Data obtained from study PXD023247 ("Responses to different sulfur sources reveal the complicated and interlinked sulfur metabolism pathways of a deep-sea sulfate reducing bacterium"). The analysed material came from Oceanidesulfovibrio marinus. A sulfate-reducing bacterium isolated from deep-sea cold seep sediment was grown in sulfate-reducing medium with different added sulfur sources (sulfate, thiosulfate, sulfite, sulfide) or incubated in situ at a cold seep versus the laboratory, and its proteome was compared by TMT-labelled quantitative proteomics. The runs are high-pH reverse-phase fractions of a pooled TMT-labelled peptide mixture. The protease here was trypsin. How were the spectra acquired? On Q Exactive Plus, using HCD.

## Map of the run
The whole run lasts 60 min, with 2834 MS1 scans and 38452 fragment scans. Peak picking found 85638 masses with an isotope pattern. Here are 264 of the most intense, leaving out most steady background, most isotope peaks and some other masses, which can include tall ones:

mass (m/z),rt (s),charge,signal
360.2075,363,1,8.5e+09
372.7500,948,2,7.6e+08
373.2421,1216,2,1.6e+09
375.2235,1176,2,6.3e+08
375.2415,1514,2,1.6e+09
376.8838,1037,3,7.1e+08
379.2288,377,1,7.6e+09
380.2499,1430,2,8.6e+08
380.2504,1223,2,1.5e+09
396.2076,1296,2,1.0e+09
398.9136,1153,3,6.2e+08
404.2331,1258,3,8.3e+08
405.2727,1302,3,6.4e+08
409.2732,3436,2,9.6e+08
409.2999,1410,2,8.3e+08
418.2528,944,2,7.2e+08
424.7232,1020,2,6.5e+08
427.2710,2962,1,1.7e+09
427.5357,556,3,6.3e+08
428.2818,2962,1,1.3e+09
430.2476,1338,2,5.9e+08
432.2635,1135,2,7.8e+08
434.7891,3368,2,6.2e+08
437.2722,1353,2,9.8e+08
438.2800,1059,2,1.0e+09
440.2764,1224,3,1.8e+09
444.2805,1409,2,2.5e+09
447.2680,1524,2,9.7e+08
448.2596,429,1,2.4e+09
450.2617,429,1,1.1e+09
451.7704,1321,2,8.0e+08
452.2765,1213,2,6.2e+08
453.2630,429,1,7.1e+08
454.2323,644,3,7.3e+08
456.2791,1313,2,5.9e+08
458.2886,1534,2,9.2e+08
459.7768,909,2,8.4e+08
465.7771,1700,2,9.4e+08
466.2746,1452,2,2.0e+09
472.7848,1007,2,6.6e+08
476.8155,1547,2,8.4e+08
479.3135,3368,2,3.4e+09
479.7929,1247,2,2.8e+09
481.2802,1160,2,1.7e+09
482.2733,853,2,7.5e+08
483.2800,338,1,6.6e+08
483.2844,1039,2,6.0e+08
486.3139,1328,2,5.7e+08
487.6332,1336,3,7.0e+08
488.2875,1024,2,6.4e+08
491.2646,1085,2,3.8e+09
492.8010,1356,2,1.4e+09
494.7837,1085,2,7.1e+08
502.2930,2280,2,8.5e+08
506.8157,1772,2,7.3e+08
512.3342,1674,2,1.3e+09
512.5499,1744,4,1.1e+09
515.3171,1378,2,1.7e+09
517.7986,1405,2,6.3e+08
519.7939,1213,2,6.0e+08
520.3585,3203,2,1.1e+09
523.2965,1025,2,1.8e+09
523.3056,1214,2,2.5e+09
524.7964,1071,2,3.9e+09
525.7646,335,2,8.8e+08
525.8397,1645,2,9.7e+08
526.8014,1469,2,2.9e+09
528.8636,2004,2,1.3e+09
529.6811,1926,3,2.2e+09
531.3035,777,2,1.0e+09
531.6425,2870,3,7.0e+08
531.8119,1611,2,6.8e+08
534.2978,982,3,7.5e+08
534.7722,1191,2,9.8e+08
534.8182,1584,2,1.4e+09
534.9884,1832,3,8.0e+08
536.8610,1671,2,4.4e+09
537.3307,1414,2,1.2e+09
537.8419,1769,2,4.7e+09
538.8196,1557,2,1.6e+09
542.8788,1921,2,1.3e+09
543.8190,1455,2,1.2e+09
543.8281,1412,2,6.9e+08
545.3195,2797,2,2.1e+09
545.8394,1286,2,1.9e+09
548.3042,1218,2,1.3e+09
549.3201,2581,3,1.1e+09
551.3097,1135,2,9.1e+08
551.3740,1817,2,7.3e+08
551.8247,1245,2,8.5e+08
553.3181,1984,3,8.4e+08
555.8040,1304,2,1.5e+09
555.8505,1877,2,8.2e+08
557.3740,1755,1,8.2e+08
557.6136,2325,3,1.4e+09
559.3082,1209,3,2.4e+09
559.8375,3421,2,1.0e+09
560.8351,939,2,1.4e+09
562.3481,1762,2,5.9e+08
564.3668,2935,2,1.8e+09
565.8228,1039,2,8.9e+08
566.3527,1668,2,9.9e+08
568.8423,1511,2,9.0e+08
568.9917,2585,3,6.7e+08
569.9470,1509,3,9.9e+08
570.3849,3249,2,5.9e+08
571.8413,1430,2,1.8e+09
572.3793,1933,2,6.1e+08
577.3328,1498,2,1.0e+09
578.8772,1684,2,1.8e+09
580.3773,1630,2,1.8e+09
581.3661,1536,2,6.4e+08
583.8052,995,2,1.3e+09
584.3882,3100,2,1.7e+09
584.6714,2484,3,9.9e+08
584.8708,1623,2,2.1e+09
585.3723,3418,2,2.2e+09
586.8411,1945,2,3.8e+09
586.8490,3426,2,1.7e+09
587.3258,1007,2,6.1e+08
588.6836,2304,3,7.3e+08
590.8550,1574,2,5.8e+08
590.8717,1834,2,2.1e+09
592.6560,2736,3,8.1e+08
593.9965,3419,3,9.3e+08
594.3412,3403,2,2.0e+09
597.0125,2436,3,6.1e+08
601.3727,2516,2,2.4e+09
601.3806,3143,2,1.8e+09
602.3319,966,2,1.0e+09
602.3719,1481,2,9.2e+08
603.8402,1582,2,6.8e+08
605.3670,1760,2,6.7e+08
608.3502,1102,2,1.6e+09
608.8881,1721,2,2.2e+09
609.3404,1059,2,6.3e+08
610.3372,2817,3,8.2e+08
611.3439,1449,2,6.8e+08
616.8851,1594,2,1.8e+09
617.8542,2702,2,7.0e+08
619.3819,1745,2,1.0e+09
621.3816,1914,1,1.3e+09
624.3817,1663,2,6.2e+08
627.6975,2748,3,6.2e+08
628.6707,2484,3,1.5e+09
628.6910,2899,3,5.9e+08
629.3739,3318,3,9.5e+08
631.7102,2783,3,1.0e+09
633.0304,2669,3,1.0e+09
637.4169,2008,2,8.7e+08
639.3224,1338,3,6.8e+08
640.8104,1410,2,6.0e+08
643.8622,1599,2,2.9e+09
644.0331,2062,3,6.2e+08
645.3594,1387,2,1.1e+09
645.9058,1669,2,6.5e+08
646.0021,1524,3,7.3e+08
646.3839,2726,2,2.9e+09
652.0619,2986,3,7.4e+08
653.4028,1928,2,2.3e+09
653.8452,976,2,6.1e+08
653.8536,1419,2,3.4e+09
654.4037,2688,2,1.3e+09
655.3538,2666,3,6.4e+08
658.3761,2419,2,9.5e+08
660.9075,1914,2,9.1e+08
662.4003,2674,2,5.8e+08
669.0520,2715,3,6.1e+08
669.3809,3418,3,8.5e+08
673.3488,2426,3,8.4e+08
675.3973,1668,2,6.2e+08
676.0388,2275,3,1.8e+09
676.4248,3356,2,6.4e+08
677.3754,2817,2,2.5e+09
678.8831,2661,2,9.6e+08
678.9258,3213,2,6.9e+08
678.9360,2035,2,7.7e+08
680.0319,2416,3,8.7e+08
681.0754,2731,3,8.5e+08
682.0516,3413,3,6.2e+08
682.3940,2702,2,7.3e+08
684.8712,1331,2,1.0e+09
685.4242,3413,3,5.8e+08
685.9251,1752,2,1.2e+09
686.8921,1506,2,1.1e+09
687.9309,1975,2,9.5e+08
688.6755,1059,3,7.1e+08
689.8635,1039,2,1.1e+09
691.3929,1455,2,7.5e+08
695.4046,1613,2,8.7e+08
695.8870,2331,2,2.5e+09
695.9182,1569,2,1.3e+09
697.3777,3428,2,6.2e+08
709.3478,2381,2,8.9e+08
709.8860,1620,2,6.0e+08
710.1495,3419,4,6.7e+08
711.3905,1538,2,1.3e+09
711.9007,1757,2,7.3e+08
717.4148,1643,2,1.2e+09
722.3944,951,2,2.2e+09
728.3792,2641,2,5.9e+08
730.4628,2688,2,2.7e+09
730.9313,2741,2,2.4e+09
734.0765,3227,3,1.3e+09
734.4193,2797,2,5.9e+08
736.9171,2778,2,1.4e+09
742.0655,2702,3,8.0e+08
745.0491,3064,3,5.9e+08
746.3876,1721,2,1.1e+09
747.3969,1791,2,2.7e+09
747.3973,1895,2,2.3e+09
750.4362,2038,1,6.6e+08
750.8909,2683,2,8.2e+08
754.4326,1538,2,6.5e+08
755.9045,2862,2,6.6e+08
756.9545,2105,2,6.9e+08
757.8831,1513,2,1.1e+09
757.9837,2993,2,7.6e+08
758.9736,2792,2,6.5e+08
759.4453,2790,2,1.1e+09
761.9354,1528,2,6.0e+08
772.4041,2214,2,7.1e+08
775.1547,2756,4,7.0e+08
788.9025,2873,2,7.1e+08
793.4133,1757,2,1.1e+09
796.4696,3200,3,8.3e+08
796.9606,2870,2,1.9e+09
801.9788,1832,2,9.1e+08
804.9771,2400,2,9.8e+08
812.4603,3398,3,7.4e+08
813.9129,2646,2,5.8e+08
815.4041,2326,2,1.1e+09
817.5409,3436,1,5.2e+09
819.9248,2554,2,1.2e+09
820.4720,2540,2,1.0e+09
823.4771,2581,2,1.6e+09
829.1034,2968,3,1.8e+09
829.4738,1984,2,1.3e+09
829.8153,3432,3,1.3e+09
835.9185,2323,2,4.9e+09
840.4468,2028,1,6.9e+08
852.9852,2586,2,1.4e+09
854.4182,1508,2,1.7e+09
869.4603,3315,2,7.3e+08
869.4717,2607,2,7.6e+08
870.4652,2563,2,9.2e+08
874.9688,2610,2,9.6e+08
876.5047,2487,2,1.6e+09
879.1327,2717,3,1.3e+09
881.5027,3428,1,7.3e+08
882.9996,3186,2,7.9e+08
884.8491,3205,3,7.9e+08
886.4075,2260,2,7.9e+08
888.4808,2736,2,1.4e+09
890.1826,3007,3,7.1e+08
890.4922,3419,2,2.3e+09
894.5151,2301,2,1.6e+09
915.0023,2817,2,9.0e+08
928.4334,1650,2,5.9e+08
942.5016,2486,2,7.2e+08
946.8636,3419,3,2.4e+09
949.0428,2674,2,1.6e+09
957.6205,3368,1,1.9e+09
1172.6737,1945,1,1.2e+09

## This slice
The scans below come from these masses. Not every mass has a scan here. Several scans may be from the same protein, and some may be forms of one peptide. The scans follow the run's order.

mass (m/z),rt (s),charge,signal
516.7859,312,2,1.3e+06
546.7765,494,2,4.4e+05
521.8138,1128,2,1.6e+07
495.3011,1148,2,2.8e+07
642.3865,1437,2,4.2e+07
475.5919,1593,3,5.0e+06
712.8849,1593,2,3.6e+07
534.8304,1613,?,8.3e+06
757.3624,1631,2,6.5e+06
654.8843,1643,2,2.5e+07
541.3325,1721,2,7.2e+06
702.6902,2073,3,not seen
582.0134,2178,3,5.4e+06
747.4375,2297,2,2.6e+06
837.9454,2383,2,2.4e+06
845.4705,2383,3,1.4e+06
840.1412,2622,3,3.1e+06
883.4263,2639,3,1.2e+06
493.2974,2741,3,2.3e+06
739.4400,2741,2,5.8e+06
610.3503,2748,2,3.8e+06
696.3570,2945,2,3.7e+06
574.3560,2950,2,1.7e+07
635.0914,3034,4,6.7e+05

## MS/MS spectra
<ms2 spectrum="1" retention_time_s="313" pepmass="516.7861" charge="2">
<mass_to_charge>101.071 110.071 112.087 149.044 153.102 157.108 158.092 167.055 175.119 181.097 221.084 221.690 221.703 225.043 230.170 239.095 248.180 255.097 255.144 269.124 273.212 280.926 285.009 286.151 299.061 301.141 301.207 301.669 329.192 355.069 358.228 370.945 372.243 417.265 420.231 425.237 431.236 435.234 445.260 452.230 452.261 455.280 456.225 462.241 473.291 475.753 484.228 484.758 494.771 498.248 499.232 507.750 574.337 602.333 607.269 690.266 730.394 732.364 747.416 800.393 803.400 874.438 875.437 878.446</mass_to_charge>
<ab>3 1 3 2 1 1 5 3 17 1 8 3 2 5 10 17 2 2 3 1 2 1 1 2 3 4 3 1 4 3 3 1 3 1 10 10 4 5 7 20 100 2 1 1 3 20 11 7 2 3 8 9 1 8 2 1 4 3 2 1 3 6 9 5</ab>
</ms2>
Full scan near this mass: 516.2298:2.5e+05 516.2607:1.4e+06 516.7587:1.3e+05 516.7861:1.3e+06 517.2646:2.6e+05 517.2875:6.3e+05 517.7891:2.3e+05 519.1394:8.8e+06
Labelled peaks:
- y1, 175.119
- y3, 431.236
- y6, 732.364
- b1, 301.207
- b2, 372.243
- b3, 473.291
- b4, 602.333
- b5, 730.394
- y1-H2O, 157.108
- y1-NH3, 158.092
- y2-NH3, 286.151
- b3-H2O, 455.280
- a1, 273.212
- a4, 574.337
- immonium Q, 101.071
- immonium R-NH3, 112.087
- intact tag, 230.170
Candidate: [+229.1629]-AATEQQR - 90%
Source protein: Chemotaxis protein (DQK91_16940, A0A6P1ZG52)

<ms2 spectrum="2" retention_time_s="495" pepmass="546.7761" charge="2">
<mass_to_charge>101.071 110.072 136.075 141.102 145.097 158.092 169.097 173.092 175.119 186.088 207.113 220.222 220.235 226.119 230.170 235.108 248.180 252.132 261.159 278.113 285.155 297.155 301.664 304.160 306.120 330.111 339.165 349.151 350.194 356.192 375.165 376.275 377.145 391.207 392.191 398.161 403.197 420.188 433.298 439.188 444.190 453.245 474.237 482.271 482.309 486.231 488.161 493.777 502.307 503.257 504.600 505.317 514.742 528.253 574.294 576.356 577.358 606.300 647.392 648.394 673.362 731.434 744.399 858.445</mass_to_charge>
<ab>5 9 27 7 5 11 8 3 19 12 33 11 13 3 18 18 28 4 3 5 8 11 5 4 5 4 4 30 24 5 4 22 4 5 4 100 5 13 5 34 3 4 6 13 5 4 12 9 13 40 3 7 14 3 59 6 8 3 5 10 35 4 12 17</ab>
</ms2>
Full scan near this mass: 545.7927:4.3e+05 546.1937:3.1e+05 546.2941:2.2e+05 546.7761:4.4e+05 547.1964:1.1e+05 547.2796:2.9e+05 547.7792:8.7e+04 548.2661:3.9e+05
Labelled peaks:
- y1, 175.119
- y5, 503.257
- y5^2+, 252.132
- y6, 574.294
- y7, 673.362
- y8, 744.399
- y9, 858.445
- b2, 235.108
- b3, 349.151
- b4, 420.188
- y1-NH3, 158.092
- y5-NH3, 486.231
- a2, 207.113
- a4, 392.191
- int. NAV, 285.155
- int. NAVA, 356.192
- immonium Y, 136.075
Candidate: AYNAVAPSSGR - 99%
Source protein: Transcription termination factor Rho (rho, A0A6P1ZIF2)

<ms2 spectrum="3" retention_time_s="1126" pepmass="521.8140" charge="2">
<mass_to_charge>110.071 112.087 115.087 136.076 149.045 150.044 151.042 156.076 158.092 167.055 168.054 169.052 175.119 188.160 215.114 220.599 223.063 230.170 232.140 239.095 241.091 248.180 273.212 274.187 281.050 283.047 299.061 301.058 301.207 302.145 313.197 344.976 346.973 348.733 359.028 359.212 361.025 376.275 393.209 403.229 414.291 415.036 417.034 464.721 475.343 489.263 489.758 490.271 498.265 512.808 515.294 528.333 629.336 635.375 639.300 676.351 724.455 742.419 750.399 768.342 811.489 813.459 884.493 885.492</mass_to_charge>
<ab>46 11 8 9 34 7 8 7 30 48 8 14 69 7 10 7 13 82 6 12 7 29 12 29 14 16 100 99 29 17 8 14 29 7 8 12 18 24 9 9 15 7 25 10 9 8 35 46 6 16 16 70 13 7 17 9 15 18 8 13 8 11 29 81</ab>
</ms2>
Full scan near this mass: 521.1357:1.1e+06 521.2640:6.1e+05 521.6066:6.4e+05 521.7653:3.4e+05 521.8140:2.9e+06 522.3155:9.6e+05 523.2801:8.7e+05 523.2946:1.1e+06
Labelled peaks:
- y1, 175.119
- y2, 232.140
- y5, 515.294
- y6, 629.336
- y7, 742.419
- b1, 301.207
- b2, 414.291
- b3, 528.333
- b5, 724.455
- b6, 811.489
- y1-NH3, 158.092
- y2-NH3, 215.114
- y3-NH3, 302.145
- y5-NH3, 498.265
- a1, 273.212
- prec-H2O^2+, 512.808
- immonium R-NH3, 112.087
- intact tag, 230.170
Candidate: [+229.1629]-ALNPVSGR - 99%
Source protein: Translesion error-prone DNA polymerase V autoproteolytic subunit (umuD, A0ABX6NHY9)

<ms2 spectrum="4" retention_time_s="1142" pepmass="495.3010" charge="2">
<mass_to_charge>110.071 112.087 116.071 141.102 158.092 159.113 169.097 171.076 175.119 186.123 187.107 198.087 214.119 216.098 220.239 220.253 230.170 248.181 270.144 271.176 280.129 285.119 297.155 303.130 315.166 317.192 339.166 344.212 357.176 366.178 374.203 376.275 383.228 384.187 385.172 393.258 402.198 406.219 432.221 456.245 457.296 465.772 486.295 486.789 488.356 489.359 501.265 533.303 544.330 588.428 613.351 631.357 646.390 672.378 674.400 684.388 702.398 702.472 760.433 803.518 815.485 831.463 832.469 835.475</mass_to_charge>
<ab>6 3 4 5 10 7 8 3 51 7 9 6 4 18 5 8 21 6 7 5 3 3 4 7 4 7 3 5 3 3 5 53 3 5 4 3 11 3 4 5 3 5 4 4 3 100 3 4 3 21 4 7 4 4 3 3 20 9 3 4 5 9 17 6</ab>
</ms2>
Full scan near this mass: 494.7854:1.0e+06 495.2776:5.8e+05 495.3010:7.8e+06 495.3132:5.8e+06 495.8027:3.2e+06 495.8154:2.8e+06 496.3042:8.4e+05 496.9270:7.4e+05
Labelled peaks:
- y1, 175.119
- y5, 533.303
- y6, 646.390
- b1, 344.212
- b2, 457.296
- b3, 544.330
- b4, 631.357
- b5, 702.398
- b6, 815.485
- y1-NH3, 158.092
- y2-NH3, 271.176
- b4-H2O, 613.351
- b5-H2O, 684.388
- a5, 674.400
- prec-H2O^2+, 486.295
- prec-NH3^2+, 486.789
- immonium R-NH3, 112.087
- intact tag, 230.170
Candidate: [+229.1629]-NISSAIR - 99%
Source protein: Phosphoenolpyruvate synthase (E8L03_10395, A0ABX6NGQ3)

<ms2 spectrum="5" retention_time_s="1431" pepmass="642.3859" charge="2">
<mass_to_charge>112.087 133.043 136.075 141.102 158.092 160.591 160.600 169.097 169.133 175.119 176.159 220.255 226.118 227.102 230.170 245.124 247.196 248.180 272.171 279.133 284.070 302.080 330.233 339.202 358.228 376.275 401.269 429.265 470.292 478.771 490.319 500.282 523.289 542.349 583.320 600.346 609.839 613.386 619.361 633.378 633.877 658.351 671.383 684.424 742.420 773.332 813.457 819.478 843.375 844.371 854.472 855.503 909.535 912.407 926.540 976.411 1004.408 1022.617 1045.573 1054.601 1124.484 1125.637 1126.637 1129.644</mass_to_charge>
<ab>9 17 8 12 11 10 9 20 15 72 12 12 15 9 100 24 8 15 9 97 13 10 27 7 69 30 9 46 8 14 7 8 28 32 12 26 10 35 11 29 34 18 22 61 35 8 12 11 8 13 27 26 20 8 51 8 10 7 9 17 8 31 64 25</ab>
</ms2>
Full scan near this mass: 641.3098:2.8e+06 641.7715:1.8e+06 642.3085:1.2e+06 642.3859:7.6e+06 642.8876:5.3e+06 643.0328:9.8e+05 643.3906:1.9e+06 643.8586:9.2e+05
Labelled peaks:
- y1, 175.119
- y6, 600.346
- y7, 671.383
- y8, 742.420
- y9, 855.503
- y10, 926.540
- b1, 358.228
- b2, 429.265
- b3, 542.349
- b4, 613.386
- b5, 684.424
- b8, 909.535
- b9, 1022.617
- y1-NH3, 158.092
- y2-NH3, 245.124
- y6-NH3, 583.320
- a1, 330.233
- a2, 401.269
- prec-H2O^2+, 633.378
- prec-NH3^2+, 633.877
- int. AP-CO, 141.102
- int. AP, 169.097
- int. PAG, 226.118
- int. PAGI, 339.202
- immonium R-NH3, 112.087
- intact tag, 230.170
Candidate: [+229.1629]-QALAAPAGISR - 99%
Source protein: Phosphoenolpyruvate synthase (E8L03_10395, A0ABX6NGQ3)

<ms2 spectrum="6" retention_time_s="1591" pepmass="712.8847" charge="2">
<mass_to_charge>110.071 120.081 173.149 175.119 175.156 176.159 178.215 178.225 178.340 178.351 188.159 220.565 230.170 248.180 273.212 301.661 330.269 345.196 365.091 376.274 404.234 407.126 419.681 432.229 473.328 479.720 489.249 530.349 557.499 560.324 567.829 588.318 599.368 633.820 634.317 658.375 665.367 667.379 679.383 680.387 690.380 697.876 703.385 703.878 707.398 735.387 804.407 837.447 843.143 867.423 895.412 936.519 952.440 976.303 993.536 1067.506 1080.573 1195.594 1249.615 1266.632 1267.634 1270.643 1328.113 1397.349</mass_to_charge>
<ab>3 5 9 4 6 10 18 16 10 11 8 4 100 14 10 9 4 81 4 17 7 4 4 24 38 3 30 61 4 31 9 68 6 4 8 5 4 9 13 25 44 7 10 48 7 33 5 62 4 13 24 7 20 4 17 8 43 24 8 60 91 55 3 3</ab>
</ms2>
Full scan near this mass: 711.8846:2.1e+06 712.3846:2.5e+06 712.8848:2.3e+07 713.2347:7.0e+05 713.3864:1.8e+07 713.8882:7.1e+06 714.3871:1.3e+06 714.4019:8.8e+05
Labelled peaks:
- y1, 376.274
- y2, 473.328
- y3, 530.349
- y4, 690.380
- y5, 837.447
- y6, 936.519
- y7, 993.536
- y8, 1080.573
- b1, 345.196
- b2, 432.229
- b3, 489.249
- b4, 588.318
- b5, 735.387
- b6, 895.412
- b7, 952.440
- a2, 404.234
- a4, 560.324
- a6, 867.423
- prec-H2O^2+, 703.878
- immonium F, 120.081
- intact tag, 230.170
Candidate: [+229.1629]-DSGVFC[+57.0215]GPK[+229.1629] - 99%
Source protein: Phosphoenolpyruvate synthase (E8L03_10395, A0ABX6NGQ3)

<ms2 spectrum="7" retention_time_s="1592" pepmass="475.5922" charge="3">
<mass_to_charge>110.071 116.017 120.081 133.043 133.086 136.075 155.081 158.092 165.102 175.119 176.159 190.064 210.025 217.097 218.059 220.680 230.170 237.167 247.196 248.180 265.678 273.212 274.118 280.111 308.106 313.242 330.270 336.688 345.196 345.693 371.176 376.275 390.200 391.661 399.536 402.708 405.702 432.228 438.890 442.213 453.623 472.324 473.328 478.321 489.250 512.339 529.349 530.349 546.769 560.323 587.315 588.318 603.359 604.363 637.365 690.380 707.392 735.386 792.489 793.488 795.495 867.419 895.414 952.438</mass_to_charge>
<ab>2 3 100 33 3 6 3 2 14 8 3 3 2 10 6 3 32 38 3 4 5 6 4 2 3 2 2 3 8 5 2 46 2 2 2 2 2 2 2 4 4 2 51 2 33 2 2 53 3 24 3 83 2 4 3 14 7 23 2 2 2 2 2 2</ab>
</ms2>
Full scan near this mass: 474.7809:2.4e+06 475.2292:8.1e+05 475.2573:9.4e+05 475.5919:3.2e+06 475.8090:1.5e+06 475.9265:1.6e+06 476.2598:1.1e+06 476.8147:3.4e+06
The same neutral mass as scan 6, at another charge and at about the same time. Shared peaks include that scan's b4, b5, b6, b7, y1, y2, y3 and y4.
Labelled peaks:
- y1, 376.275
- y2, 473.328
- y2^2+, 237.167
- y3, 530.349
- y3^2+, 265.678
- y4, 690.380
- y4^2+, 345.693
- b1, 345.196
- b2, 432.228
- b3, 489.250
- b4, 588.318
- b5, 735.386
- b6, 895.414
- b7, 952.438
- y3-H2O, 512.339
- a4, 560.323
- a5, 707.392
- a6, 867.419
- int. GP, 155.081
- int. C[+57.0215]G-CO, 190.064
- int. C[+57.0215]G, 218.059
- int. FC[+57.0215]-CO, 280.111
- int. FC[+57.0215], 308.106
- immonium F, 120.081
- immonium C(cam), 133.043
- intact tag, 230.170
Candidate: [+229.1629]-DSGVFC[+57.0215]GPK[+229.1629] - 99%
Source protein: Phosphoenolpyruvate synthase (E8L03_10395, A0ABX6NGQ3)

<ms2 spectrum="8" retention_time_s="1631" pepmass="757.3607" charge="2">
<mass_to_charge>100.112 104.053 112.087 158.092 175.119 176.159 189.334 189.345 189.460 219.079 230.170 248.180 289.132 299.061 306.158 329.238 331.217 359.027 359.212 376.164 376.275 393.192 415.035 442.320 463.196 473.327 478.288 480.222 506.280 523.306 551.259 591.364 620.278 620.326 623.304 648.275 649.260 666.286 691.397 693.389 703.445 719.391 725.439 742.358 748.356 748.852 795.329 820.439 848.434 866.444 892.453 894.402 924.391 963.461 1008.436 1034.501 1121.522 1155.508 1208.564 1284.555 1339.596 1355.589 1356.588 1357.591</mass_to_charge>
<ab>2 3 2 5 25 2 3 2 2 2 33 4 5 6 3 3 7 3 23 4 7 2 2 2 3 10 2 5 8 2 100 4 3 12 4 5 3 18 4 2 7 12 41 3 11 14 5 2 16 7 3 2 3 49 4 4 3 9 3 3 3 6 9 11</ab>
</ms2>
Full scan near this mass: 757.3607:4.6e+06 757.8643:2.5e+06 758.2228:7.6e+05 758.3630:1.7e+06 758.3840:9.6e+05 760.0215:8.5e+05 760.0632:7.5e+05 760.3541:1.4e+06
Labelled peaks:
- y1, 175.119
- y2, 306.158
- y3, 393.192
- y4, 480.222
- y5, 551.259
- y6, 666.286
- y7, 795.329
- y8, 894.402
- y9, 1008.436
- y10, 1155.508
- b1, 359.212
- b2, 506.280
- b3, 620.326
- b4, 719.391
- b5, 848.434
- b6, 963.461
- b7, 1034.501
- b8, 1121.522
- b9, 1208.564
- b10, 1339.596
- y1-NH3, 158.092
- y2-NH3, 289.132
- y3-NH3, 376.164
- y4-NH3, 463.196
- y6-H2O, 648.275
- y6-NH3, 649.260
- a1, 331.217
- a2, 478.288
- a4, 691.397
- a5, 820.439
- prec-H2O^2+, 748.356
- prec-NH3^2+, 748.852
- int. SM, 219.079
- immonium M, 104.053
- immonium R-NH3, 112.087
- intact tag, 230.170
Candidate: [+229.1629]-EFNVEN[+0.9840]ASSMR - 99%
Source protein: Transcription termination factor Rho (rho, A0A6P1ZIF2)

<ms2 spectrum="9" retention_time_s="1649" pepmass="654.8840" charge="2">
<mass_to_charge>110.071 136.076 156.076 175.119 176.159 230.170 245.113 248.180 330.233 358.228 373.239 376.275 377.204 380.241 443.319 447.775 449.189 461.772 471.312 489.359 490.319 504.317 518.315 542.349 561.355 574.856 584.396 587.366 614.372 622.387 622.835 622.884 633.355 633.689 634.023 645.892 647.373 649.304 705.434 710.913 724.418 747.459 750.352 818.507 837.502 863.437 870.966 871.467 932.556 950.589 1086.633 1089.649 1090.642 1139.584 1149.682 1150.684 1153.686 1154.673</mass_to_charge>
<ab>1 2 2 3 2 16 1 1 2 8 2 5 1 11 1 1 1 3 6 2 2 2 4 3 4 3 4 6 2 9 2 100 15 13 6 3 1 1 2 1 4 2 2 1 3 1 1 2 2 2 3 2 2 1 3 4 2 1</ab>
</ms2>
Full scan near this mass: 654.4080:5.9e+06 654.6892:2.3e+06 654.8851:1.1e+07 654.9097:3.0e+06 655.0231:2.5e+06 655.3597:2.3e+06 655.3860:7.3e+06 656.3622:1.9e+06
Labelled peaks:
- y1, 376.275
- y2, 489.359
- y4, 705.434
- y5, 818.507
- y6, 932.556
- b1, 377.204
- prec-CH4SO^2+, 622.884
- intact tag, 230.170
Candidate: [+229.1629]-M[+15.9949]NLSELK[+229.1629] - 85%
Source protein: Transcription termination factor Rho (rho, A0A6P1ZIF2)

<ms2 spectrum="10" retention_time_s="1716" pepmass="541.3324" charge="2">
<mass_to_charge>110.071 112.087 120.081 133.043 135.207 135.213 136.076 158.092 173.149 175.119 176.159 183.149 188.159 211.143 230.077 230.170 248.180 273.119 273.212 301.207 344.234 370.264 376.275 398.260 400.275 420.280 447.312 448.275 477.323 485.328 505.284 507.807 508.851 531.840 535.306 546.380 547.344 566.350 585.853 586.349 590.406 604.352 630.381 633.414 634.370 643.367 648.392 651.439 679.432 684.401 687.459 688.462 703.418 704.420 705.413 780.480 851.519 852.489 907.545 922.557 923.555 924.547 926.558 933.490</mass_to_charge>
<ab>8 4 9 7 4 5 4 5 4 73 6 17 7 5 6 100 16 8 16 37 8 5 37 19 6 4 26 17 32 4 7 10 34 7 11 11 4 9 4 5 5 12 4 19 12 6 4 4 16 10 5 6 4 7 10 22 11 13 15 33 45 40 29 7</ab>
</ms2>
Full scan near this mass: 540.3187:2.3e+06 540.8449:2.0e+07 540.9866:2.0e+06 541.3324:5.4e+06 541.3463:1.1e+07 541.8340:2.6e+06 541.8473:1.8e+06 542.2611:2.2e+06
Labelled peaks:
- y1, 175.119
- y6, 684.401
- b2, 398.260
- b4, 566.350
- b5, 679.432
- b7, 907.545
- y1-NH3, 158.092
- y2-NH3, 273.119
- a2, 370.264
- a5, 651.439
- immonium R-NH3, 112.087
- intact tag, 230.170
Candidate: [+229.1629]-PAPAILDR - 95%
Source protein: ATP synthase subunit alpha (atpA, A0A6P1ZCJ8)

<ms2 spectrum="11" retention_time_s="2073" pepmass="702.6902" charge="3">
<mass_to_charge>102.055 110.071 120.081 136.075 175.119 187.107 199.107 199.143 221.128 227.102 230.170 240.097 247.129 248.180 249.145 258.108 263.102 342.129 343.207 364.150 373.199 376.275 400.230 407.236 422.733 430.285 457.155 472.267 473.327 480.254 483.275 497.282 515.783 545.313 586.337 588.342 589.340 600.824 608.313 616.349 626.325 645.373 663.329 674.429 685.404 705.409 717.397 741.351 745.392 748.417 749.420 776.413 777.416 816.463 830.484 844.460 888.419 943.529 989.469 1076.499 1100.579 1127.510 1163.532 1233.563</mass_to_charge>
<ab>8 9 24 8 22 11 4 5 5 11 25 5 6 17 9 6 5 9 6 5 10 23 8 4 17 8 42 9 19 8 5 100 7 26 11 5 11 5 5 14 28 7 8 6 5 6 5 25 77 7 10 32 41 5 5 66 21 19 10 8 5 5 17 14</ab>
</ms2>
Labelled peaks:
- y1, 175.119
- y3, 400.230
- y4, 497.282
- y4^2+, 249.145
- y5, 626.325
- y6, 741.351
- y7, 888.419
- y8, 989.469
- y9, 1076.499
- y10, 1163.532
- b2, 430.285
- b3, 545.313
- b4, 616.349
- b5, 745.392
- b6, 844.460
- b7, 943.529
- y4-NH3, 480.254
- y5-H2O, 608.313
- a5, 717.397
- a6, 816.463
- int. VS, 187.107
- int. EP-CO, 199.107
- int. VV, 199.143
- int. EP, 227.102
- int. FD, 263.102
- int. DEP, 342.129
- int. TFD, 364.150
- immonium E, 102.055
- immonium F, 120.081
- intact tag, 230.170
Candidate: [+229.1629]-TVN[+0.9840]AEVVSSTFDEPPQR - 99%
Source protein: Transcription termination factor Rho (rho, A0A6P1ZIF2)

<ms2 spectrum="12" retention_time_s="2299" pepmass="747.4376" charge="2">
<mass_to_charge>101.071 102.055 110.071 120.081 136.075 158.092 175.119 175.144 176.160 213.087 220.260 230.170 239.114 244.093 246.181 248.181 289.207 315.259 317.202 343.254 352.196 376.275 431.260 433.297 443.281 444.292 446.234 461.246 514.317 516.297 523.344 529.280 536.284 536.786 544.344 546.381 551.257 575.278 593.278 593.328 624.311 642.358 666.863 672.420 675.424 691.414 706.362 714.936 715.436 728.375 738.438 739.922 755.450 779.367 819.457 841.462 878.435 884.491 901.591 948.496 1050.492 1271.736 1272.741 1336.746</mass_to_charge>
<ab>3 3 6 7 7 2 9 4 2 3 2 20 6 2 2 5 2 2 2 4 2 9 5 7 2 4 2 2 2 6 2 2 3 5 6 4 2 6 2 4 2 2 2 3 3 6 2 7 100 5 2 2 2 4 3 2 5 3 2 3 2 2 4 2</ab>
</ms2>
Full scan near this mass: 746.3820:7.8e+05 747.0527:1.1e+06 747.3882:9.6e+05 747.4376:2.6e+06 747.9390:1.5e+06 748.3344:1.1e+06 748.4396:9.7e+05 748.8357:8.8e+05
Labelled peaks:
- y1, 376.275
- y2, 433.297
- y3, 546.381
- y4, 675.424
- y6, 901.591
- b1, 317.202
- b3, 593.278
- b4, 706.362
- b6, 948.496
- b3-CH4SO, 529.280
- b5-CH4SO, 755.450
- b6-CH4SO, 884.491
- a1, 289.207
- prec-CH4SO^2+, 715.436
- immonium E, 102.055
- intact tag, 230.170
Candidate: [+229.1629]-SM[+15.9949]ELLEIGK[+229.1629] - 90%
Source protein: ATP synthase subunit alpha (atpA, A0A6P1ZCJ8)

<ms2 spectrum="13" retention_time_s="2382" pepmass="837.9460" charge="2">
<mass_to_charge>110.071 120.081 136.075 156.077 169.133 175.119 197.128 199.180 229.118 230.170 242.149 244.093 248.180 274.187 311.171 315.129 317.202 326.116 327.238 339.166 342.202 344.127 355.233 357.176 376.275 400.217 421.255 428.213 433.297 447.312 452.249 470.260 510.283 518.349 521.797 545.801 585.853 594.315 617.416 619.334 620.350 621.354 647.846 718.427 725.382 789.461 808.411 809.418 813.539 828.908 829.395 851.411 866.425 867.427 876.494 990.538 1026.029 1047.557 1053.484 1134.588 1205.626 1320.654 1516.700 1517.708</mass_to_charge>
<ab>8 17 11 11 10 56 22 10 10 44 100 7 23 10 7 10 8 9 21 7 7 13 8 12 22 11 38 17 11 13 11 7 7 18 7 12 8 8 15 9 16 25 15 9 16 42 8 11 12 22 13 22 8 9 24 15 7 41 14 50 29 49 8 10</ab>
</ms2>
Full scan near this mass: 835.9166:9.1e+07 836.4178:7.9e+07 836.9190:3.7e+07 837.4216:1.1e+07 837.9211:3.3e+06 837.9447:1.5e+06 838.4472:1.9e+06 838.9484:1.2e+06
Labelled peaks:
- y1, 175.119
- y2, 274.187
- y3, 421.255
- y7, 789.461
- y8, 876.494
- y9, 990.538
- y10, 1047.557
- y11, 1134.588
- y12, 1205.626
- y13, 1320.654
- b3, 242.149
- b4, 355.233
- b5, 470.260
- y12-H2O^2+, 594.315
- b5-H2O, 452.249
- a4, 327.238
- int. ID, 229.118
- int. LID, 342.202
- immonium F, 120.081
Candidate: AGLIDASGNSPTGIFVR - 99%
Source protein: Phosphoenolpyruvate synthase (E8L03_10395, A0ABX6NGQ3)

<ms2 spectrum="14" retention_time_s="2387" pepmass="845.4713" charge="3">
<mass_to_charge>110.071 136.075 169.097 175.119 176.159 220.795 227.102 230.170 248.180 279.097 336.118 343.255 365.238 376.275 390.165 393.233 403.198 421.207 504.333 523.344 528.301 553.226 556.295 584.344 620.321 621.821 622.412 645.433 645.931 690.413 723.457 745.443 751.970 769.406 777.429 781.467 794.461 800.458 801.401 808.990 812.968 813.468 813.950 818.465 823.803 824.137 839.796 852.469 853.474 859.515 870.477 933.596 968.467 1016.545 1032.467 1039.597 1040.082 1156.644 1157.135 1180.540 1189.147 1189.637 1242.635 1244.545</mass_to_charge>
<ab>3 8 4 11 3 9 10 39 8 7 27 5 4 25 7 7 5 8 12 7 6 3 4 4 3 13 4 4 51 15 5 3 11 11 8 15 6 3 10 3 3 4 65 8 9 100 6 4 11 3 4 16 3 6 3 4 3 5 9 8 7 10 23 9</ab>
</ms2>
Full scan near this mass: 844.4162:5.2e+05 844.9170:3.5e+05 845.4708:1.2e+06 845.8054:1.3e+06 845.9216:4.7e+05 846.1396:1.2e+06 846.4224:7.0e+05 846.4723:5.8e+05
Labelled peaks:
- y1, 376.275
- y2, 523.344
- y3, 622.412
- y4, 723.457
- y6, 933.596
- y7^2+, 645.931
- y9^2+, 751.970
- y10^2+, 808.990
- y11^2+, 859.515
- b1, 393.233
- b2, 556.295
- b6, 1032.467
- b8, 1244.545
- b9^2+, 801.401
- b6-CH4SO, 968.467
- b8-CH4SO, 1180.540
- a1, 365.238
- a2, 528.301
- prec-CH4SO^3+, 824.137
- prec-NH3^3+, 839.796
- immonium Y, 136.075
- intact tag, 230.170
Candidate: [+229.1629]-YYM[+15.9949]NTNPDK[+229.1629]PLTVFK[+229.1629] - 99%
Source protein: Phosphoenolpyruvate synthase (E8L03_10395, A0ABX6NGQ3)

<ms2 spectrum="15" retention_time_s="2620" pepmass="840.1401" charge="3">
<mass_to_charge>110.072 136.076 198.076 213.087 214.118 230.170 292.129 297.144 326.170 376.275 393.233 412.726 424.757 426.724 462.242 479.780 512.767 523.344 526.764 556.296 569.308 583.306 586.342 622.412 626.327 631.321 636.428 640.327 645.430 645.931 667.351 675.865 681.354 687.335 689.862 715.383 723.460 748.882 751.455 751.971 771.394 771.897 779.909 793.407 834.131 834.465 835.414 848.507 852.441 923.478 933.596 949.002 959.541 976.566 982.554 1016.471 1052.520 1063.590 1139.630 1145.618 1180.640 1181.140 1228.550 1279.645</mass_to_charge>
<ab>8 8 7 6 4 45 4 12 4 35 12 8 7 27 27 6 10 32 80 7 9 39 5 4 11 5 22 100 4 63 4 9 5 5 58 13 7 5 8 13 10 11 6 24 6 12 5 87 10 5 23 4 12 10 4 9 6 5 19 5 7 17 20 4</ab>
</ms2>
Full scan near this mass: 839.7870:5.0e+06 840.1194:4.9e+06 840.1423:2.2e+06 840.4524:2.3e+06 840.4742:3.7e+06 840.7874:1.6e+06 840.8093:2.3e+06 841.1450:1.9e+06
Compared with scan 14, the neutral mass is about 15.99 Da lighter. Recurring here: that scan's b2, y1, y2, y3, y4, y6, y7^2+ and y9^2+. Moved by the same mass, divided by the ion's charge: that scan's b6 to 1016.471, b8 to 1228.550, b9^2+ to 793.407.
Labelled peaks:
- y1, 376.275
- y2, 523.344
- y3, 622.412
- y4, 723.460
- y6, 933.596
- y7^2+, 645.931
- y9^2+, 751.971
- y14^2+, 1063.590
- b1, 393.233
- b2, 556.296
- b3, 687.335
- b6, 1016.471
- b8, 1228.550
- b9^2+, 793.407
- b12^2+, 949.002
- prec-H2O^3+, 834.131
- prec-NH3^3+, 834.465
- immonium Y, 136.076
- intact tag, 230.170
Candidate: [+229.1629]-YYMNTNPDK[+229.1629]PLTVFK[+229.1629] - 99%
Source protein: Phosphoenolpyruvate synthase (E8L03_10395, A0ABX6NGQ3)
Likely co-fragmented peptide: [+229.1629]-DLQEHAEINVYQPDLFK[+229.1629]/3 at m/z 839.79, with b3 586.342, y3 636.428, b4 715.383, y4 751.455, y5 848.507, b5 852.441, b6 923.478, y6 976.566, b7 1052.520, y7 1139.630, b9 1279.645

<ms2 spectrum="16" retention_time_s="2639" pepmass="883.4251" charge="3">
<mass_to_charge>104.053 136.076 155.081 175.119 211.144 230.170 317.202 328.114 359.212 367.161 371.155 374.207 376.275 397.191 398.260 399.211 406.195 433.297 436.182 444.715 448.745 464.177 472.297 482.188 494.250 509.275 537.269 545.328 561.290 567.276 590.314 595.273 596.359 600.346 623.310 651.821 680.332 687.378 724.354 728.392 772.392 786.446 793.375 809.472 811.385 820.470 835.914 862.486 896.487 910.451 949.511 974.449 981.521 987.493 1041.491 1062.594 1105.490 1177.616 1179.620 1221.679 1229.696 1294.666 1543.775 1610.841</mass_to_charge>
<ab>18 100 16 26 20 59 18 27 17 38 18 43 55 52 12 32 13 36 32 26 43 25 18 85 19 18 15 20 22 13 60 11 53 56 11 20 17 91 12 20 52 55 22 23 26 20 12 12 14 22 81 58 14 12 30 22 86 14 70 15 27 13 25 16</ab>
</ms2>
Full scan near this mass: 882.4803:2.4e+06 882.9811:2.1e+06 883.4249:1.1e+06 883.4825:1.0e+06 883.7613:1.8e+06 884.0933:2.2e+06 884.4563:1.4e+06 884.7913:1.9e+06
Labelled peaks:
- y1, 175.119
- y5, 600.346
- y6, 687.378
- y7, 786.446
- y8, 949.511
- y9, 1062.594
- y10, 1177.616
- y14, 1543.775
- y14^2+, 772.392
- b1, 317.202
- b3, 561.290
- b4, 724.354
- b5, 811.385
- b6, 974.449
- b7, 1105.490
- b5-H2O, 793.375
- b6-CH4SO, 910.451
- b7-CH4SO, 1041.491
- int. PDD, 328.114
- int. PGPD, 367.161
- int. PGPDD, 482.188
- int. PGPDDI, 595.273
- immonium M, 104.053
- immonium Y, 136.076
- intact tag, 230.170
Candidate: [+229.1629]-SPM[+15.9949]YSYMPGPDDIYVSPSQIR - 99%
Source protein: Transcription termination factor Rho (rho, A0A6P1ZIF2)

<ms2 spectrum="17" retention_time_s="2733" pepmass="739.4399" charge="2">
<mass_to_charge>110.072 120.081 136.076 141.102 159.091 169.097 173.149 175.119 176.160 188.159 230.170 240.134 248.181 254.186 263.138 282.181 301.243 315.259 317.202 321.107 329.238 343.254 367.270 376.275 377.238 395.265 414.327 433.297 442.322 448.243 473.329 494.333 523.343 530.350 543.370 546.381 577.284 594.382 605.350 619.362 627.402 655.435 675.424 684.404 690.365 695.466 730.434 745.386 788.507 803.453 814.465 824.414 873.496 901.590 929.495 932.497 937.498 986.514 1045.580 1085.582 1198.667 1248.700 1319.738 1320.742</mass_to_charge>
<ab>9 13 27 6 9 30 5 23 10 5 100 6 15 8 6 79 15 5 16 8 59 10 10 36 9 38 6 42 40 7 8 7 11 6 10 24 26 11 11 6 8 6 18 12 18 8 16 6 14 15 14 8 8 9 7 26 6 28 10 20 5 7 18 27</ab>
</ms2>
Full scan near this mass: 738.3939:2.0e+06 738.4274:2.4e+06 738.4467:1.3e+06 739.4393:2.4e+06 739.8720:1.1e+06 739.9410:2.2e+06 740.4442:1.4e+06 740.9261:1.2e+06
Compared with scan 12, the neutral mass is about 16.00 Da lighter. Shared peaks include that scan's b1, y1, y2, y3, y4 and y6. Shifted by that mass: scan 12's b3 to 577.284, b4 to 690.365, b6 to 932.497.
Labelled peaks:
- y1, 376.275
- y2, 433.297
- y3, 546.381
- y4, 675.424
- y5, 788.507
- y6, 901.590
- b1, 317.202
- b2, 448.243
- b3, 577.284
- b4, 690.365
- b5, 803.453
- b6, 932.497
- b7, 1045.580
- prec-H2O^2+, 730.434
- intact tag, 230.170
Candidate: [+229.1629]-SMELLEIGK[+229.1629] - 99%
Source protein: ATP synthase subunit alpha (atpA, A0A6P1ZCJ8)

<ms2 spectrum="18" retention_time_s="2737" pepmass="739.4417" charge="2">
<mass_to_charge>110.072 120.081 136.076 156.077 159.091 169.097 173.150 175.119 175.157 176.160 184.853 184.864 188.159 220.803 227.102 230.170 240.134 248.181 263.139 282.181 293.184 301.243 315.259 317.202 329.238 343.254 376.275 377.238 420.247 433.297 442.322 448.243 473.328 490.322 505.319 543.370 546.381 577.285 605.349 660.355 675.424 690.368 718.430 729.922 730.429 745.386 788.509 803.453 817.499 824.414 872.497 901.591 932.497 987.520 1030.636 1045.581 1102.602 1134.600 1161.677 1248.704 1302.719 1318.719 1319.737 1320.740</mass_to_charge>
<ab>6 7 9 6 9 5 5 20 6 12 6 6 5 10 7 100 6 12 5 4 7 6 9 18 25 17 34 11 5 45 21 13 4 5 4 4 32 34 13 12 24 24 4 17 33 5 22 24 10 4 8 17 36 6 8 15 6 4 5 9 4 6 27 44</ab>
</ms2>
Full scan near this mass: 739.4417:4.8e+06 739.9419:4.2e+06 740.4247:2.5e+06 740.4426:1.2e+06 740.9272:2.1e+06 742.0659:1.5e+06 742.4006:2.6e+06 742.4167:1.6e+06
Same precursor as scan 17 and at about the same time. Recurring here: that scan's b6, b7, y1, y2, y3, y4, y5 and y6.
Labelled peaks:
- y1, 376.275
- y2, 433.297
- y3, 546.381
- y4, 675.424
- y5, 788.509
- y6, 901.591
- y7, 1030.636
- y8, 1161.677
- b1, 317.202
- b2, 448.243
- b3, 577.285
- b4, 690.368
- b5, 803.453
- b6, 932.497
- b7, 1045.581
- b8, 1102.602
- a2, 420.247
- prec-H2O^2+, 730.429
- intact tag, 230.170
Candidate: [+229.1629]-SMELLEIGK[+229.1629] - 99%
Source protein: ATP synthase subunit alpha (atpA, A0A6P1ZCJ8)

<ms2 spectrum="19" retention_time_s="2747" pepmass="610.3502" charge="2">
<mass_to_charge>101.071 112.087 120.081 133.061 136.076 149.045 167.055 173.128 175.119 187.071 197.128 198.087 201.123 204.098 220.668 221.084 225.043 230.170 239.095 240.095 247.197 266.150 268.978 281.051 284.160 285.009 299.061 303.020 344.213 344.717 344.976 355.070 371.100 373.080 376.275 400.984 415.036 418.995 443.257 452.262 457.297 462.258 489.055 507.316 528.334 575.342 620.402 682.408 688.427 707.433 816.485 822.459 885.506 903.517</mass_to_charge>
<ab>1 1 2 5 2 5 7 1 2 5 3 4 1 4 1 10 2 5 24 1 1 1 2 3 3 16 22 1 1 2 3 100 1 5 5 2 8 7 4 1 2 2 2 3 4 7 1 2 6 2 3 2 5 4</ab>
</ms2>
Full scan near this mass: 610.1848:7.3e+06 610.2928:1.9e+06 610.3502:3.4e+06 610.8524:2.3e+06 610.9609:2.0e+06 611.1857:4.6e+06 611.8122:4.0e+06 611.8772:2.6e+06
Labelled peaks:
- y1, 133.061
- y2, 204.098
- b2, 462.258
- b3, 575.342
- b4, 688.427
- b5, 816.485
- b6, 903.517
- y2-NH3, 187.071
- b6-H2O, 885.506
- immonium Q, 101.071
- intact tag, 230.170
Candidate: [+229.1629]-TMLLQSIAN - 90%
Source protein: Transcription termination factor Rho (rho, A0A6P1ZIF2)

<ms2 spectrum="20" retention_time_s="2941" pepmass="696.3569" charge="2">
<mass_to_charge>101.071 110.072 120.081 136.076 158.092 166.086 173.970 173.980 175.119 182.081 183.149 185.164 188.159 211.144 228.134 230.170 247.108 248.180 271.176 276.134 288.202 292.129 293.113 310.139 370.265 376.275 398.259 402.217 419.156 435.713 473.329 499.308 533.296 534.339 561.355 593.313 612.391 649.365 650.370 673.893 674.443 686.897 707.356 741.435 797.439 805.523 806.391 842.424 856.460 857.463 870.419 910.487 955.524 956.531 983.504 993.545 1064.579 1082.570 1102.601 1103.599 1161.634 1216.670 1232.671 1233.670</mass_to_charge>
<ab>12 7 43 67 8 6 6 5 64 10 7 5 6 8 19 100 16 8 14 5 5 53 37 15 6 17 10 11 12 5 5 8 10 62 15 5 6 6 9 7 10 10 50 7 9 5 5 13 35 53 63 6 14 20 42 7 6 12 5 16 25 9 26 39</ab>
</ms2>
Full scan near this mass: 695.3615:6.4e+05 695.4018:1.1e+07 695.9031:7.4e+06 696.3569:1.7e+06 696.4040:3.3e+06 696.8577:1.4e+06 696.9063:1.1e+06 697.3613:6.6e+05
Labelled peaks:
- y1, 182.081
- y2, 310.139
- b3, 593.313
- b4, 707.356
- b5, 870.419
- b6, 983.504
- b7, 1082.570
- y2-H2O, 292.129
- y2-NH3, 293.113
- a5, 842.424
- immonium Q, 101.071
- immonium F, 120.081
- immonium Y, 136.076
- intact tag, 230.170
Candidate: [+229.1629]-DFTNYLVQY - 99%
Source protein: Phosphoenolpyruvate synthase (E8L03_10395, A0ABX6NGQ3)

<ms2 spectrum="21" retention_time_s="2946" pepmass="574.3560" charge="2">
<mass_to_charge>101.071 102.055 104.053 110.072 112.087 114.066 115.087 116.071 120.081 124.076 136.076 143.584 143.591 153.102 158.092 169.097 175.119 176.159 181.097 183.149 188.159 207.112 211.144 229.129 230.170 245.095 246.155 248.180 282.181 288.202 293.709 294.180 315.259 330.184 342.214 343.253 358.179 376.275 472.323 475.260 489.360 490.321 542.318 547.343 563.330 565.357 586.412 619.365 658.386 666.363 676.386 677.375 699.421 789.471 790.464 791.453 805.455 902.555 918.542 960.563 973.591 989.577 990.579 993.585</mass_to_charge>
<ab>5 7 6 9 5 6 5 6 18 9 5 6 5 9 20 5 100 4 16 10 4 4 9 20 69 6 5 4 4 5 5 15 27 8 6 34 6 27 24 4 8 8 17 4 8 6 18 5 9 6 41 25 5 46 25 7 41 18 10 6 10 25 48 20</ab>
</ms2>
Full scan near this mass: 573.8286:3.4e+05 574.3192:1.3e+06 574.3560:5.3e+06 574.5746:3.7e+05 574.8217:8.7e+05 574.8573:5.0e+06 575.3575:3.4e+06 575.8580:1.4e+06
Labelled peaks:
- y1, 175.119
- y2, 246.155
- y4, 472.323
- y6, 658.386
- y7, 805.455
- b1, 343.253
- b2, 490.321
- b3, 547.343
- b4, 676.386
- b5, 789.471
- b6, 902.555
- b7, 973.591
- y1-NH3, 158.092
- y2-NH3, 229.129
- y3-NH3, 342.214
- a1, 315.259
- immonium E, 102.055
- immonium R-NH3, 112.087
- immonium F, 120.081
- intact tag, 230.170
Candidate: [+229.1629]-IFGELLAR - 99%
Source protein: Phosphoenolpyruvate synthase (E8L03_10395, A0ABX6NGQ3)

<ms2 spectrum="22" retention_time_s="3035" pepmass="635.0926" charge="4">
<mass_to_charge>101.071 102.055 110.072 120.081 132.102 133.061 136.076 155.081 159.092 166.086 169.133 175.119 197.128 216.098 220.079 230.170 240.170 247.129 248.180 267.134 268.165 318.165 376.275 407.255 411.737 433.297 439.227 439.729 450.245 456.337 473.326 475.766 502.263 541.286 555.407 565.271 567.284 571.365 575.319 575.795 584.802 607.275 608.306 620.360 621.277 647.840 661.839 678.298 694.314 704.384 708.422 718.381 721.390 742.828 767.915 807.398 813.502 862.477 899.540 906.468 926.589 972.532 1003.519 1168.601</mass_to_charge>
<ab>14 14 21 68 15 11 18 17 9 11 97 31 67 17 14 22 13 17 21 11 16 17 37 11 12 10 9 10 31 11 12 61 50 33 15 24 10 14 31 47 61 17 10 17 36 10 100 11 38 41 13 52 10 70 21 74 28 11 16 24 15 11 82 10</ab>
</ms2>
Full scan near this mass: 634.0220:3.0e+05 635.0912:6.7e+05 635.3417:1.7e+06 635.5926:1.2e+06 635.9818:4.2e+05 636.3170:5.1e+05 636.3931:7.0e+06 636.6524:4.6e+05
Labelled peaks:
- y1, 175.119
- y3, 450.245
- y4, 565.271
- y5, 694.314
- y6, 807.398
- y7, 906.468
- y8, 1003.519
- y8^2+, 502.263
- b3, 571.365
- b4, 708.422
- b5^2+, 411.737
- b6^2+, 475.766
- b7^2+, 541.286
- b8, 1168.601
- b8^2+, 584.802
- b10^2+, 661.839
- b11^2+, 718.381
- b12^2+, 767.915
- b8-H2O^2+, 575.795
- int. PG, 155.081
- int. VP-CO, 169.133
- int. VP, 197.128
- int. PGL, 268.165
- immonium Q, 101.071
- immonium E, 102.055
- immonium H, 110.072
- immonium F, 120.081
- intact tag, 230.170
Candidate: [+229.1629]-DLIHNQMSPGLVPVIEDFQR - 99%
Source protein: Phosphoenolpyruvate synthase (E8L03_10395, A0ABX6NGQ3)

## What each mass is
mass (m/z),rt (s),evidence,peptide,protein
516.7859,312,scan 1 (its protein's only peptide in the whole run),[+229.1629]-AATEQQR,Chemotaxis protein (A0A6P1ZG52) (rests on one peptide)
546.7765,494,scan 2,AYNAVAPSSGR,rho
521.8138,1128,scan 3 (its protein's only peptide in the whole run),[+229.1629]-ALNPVSGR,umuD (rests on one peptide)
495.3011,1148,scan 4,[+229.1629]-NISSAIR,Phosphoenolpyruvate synthase (A0ABX6NGQ3)
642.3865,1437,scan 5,[+229.1629]-QALAAPAGISR,Phosphoenolpyruvate synthase (A0ABX6NGQ3)
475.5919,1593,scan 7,[+229.1629]-DSGVFC[+57.0215]GPK[+229.1629],Phosphoenolpyruvate synthase (A0ABX6NGQ3)
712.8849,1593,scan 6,[+229.1629]-DSGVFC[+57.0215]GPK[+229.1629],Phosphoenolpyruvate synthase (A0ABX6NGQ3)
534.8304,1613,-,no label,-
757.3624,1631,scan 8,[+229.1629]-EFNVEN[+0.9840]ASSMR,rho
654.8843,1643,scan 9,[+229.1629]-M[+15.9949]NLSELK[+229.1629],rho
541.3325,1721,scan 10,[+229.1629]-PAPAILDR,atpA
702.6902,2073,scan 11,[+229.1629]-TVN[+0.9840]AEVVSSTFDEPPQR,rho
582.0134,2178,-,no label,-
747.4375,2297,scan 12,[+229.1629]-SM[+15.9949]ELLEIGK[+229.1629],atpA
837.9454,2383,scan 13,AGLIDASGNSPTGIFVR,Phosphoenolpyruvate synthase (A0ABX6NGQ3)
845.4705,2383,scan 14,[+229.1629]-YYM[+15.9949]NTNPDK[+229.1629]PLTVFK[+229.1629],Phosphoenolpyruvate synthase (A0ABX6NGQ3)
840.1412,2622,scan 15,[+229.1629]-YYMNTNPDK[+229.1629]PLTVFK[+229.1629],Phosphoenolpyruvate synthase (A0ABX6NGQ3)
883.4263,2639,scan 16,[+229.1629]-SPM[+15.9949]YSYMPGPDDIYVSPSQIR,rho
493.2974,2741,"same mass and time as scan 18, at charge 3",[+229.1629]-SMELLEIGK[+229.1629],atpA
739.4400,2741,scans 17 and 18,[+229.1629]-SMELLEIGK[+229.1629],atpA
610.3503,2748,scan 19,[+229.1629]-TMLLQSIAN,rho
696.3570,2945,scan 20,[+229.1629]-DFTNYLVQY,Phosphoenolpyruvate synthase (A0ABX6NGQ3)
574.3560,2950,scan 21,[+229.1629]-IFGELLAR,Phosphoenolpyruvate synthase (A0ABX6NGQ3)
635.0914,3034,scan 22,[+229.1629]-DLIHNQMSPGLVPVIEDFQR,Phosphoenolpyruvate synthase (A0ABX6NGQ3)

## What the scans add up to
- Scans 2, 8, 9, 11, 16 and 19: 6 peptides of Transcription termination factor Rho (rho, A0A6P1ZIF2). These scans cover residues 18-24, 37-47, 84-104, 199-207, 236-252 and 287-297 of its 432 residues.
- Scans 4, 5, 6, 7, 13, 14, 15, 20, 21 and 22: 8 peptides of Phosphoenolpyruvate synthase (E8L03_10395, A0ABX6NGQ3). These scans cover residues 180-194, 224-232, 252-258, 269-288, 335-345, 435-442, 688-696 and 808-824 of its 1060 residues.
- Scans 10, 12, 17 and 18: 2 peptides of ATP synthase subunit alpha (atpA, A0A6P1ZCJ8). These scans cover residues 60-68 and 144-151 of its 517 residues.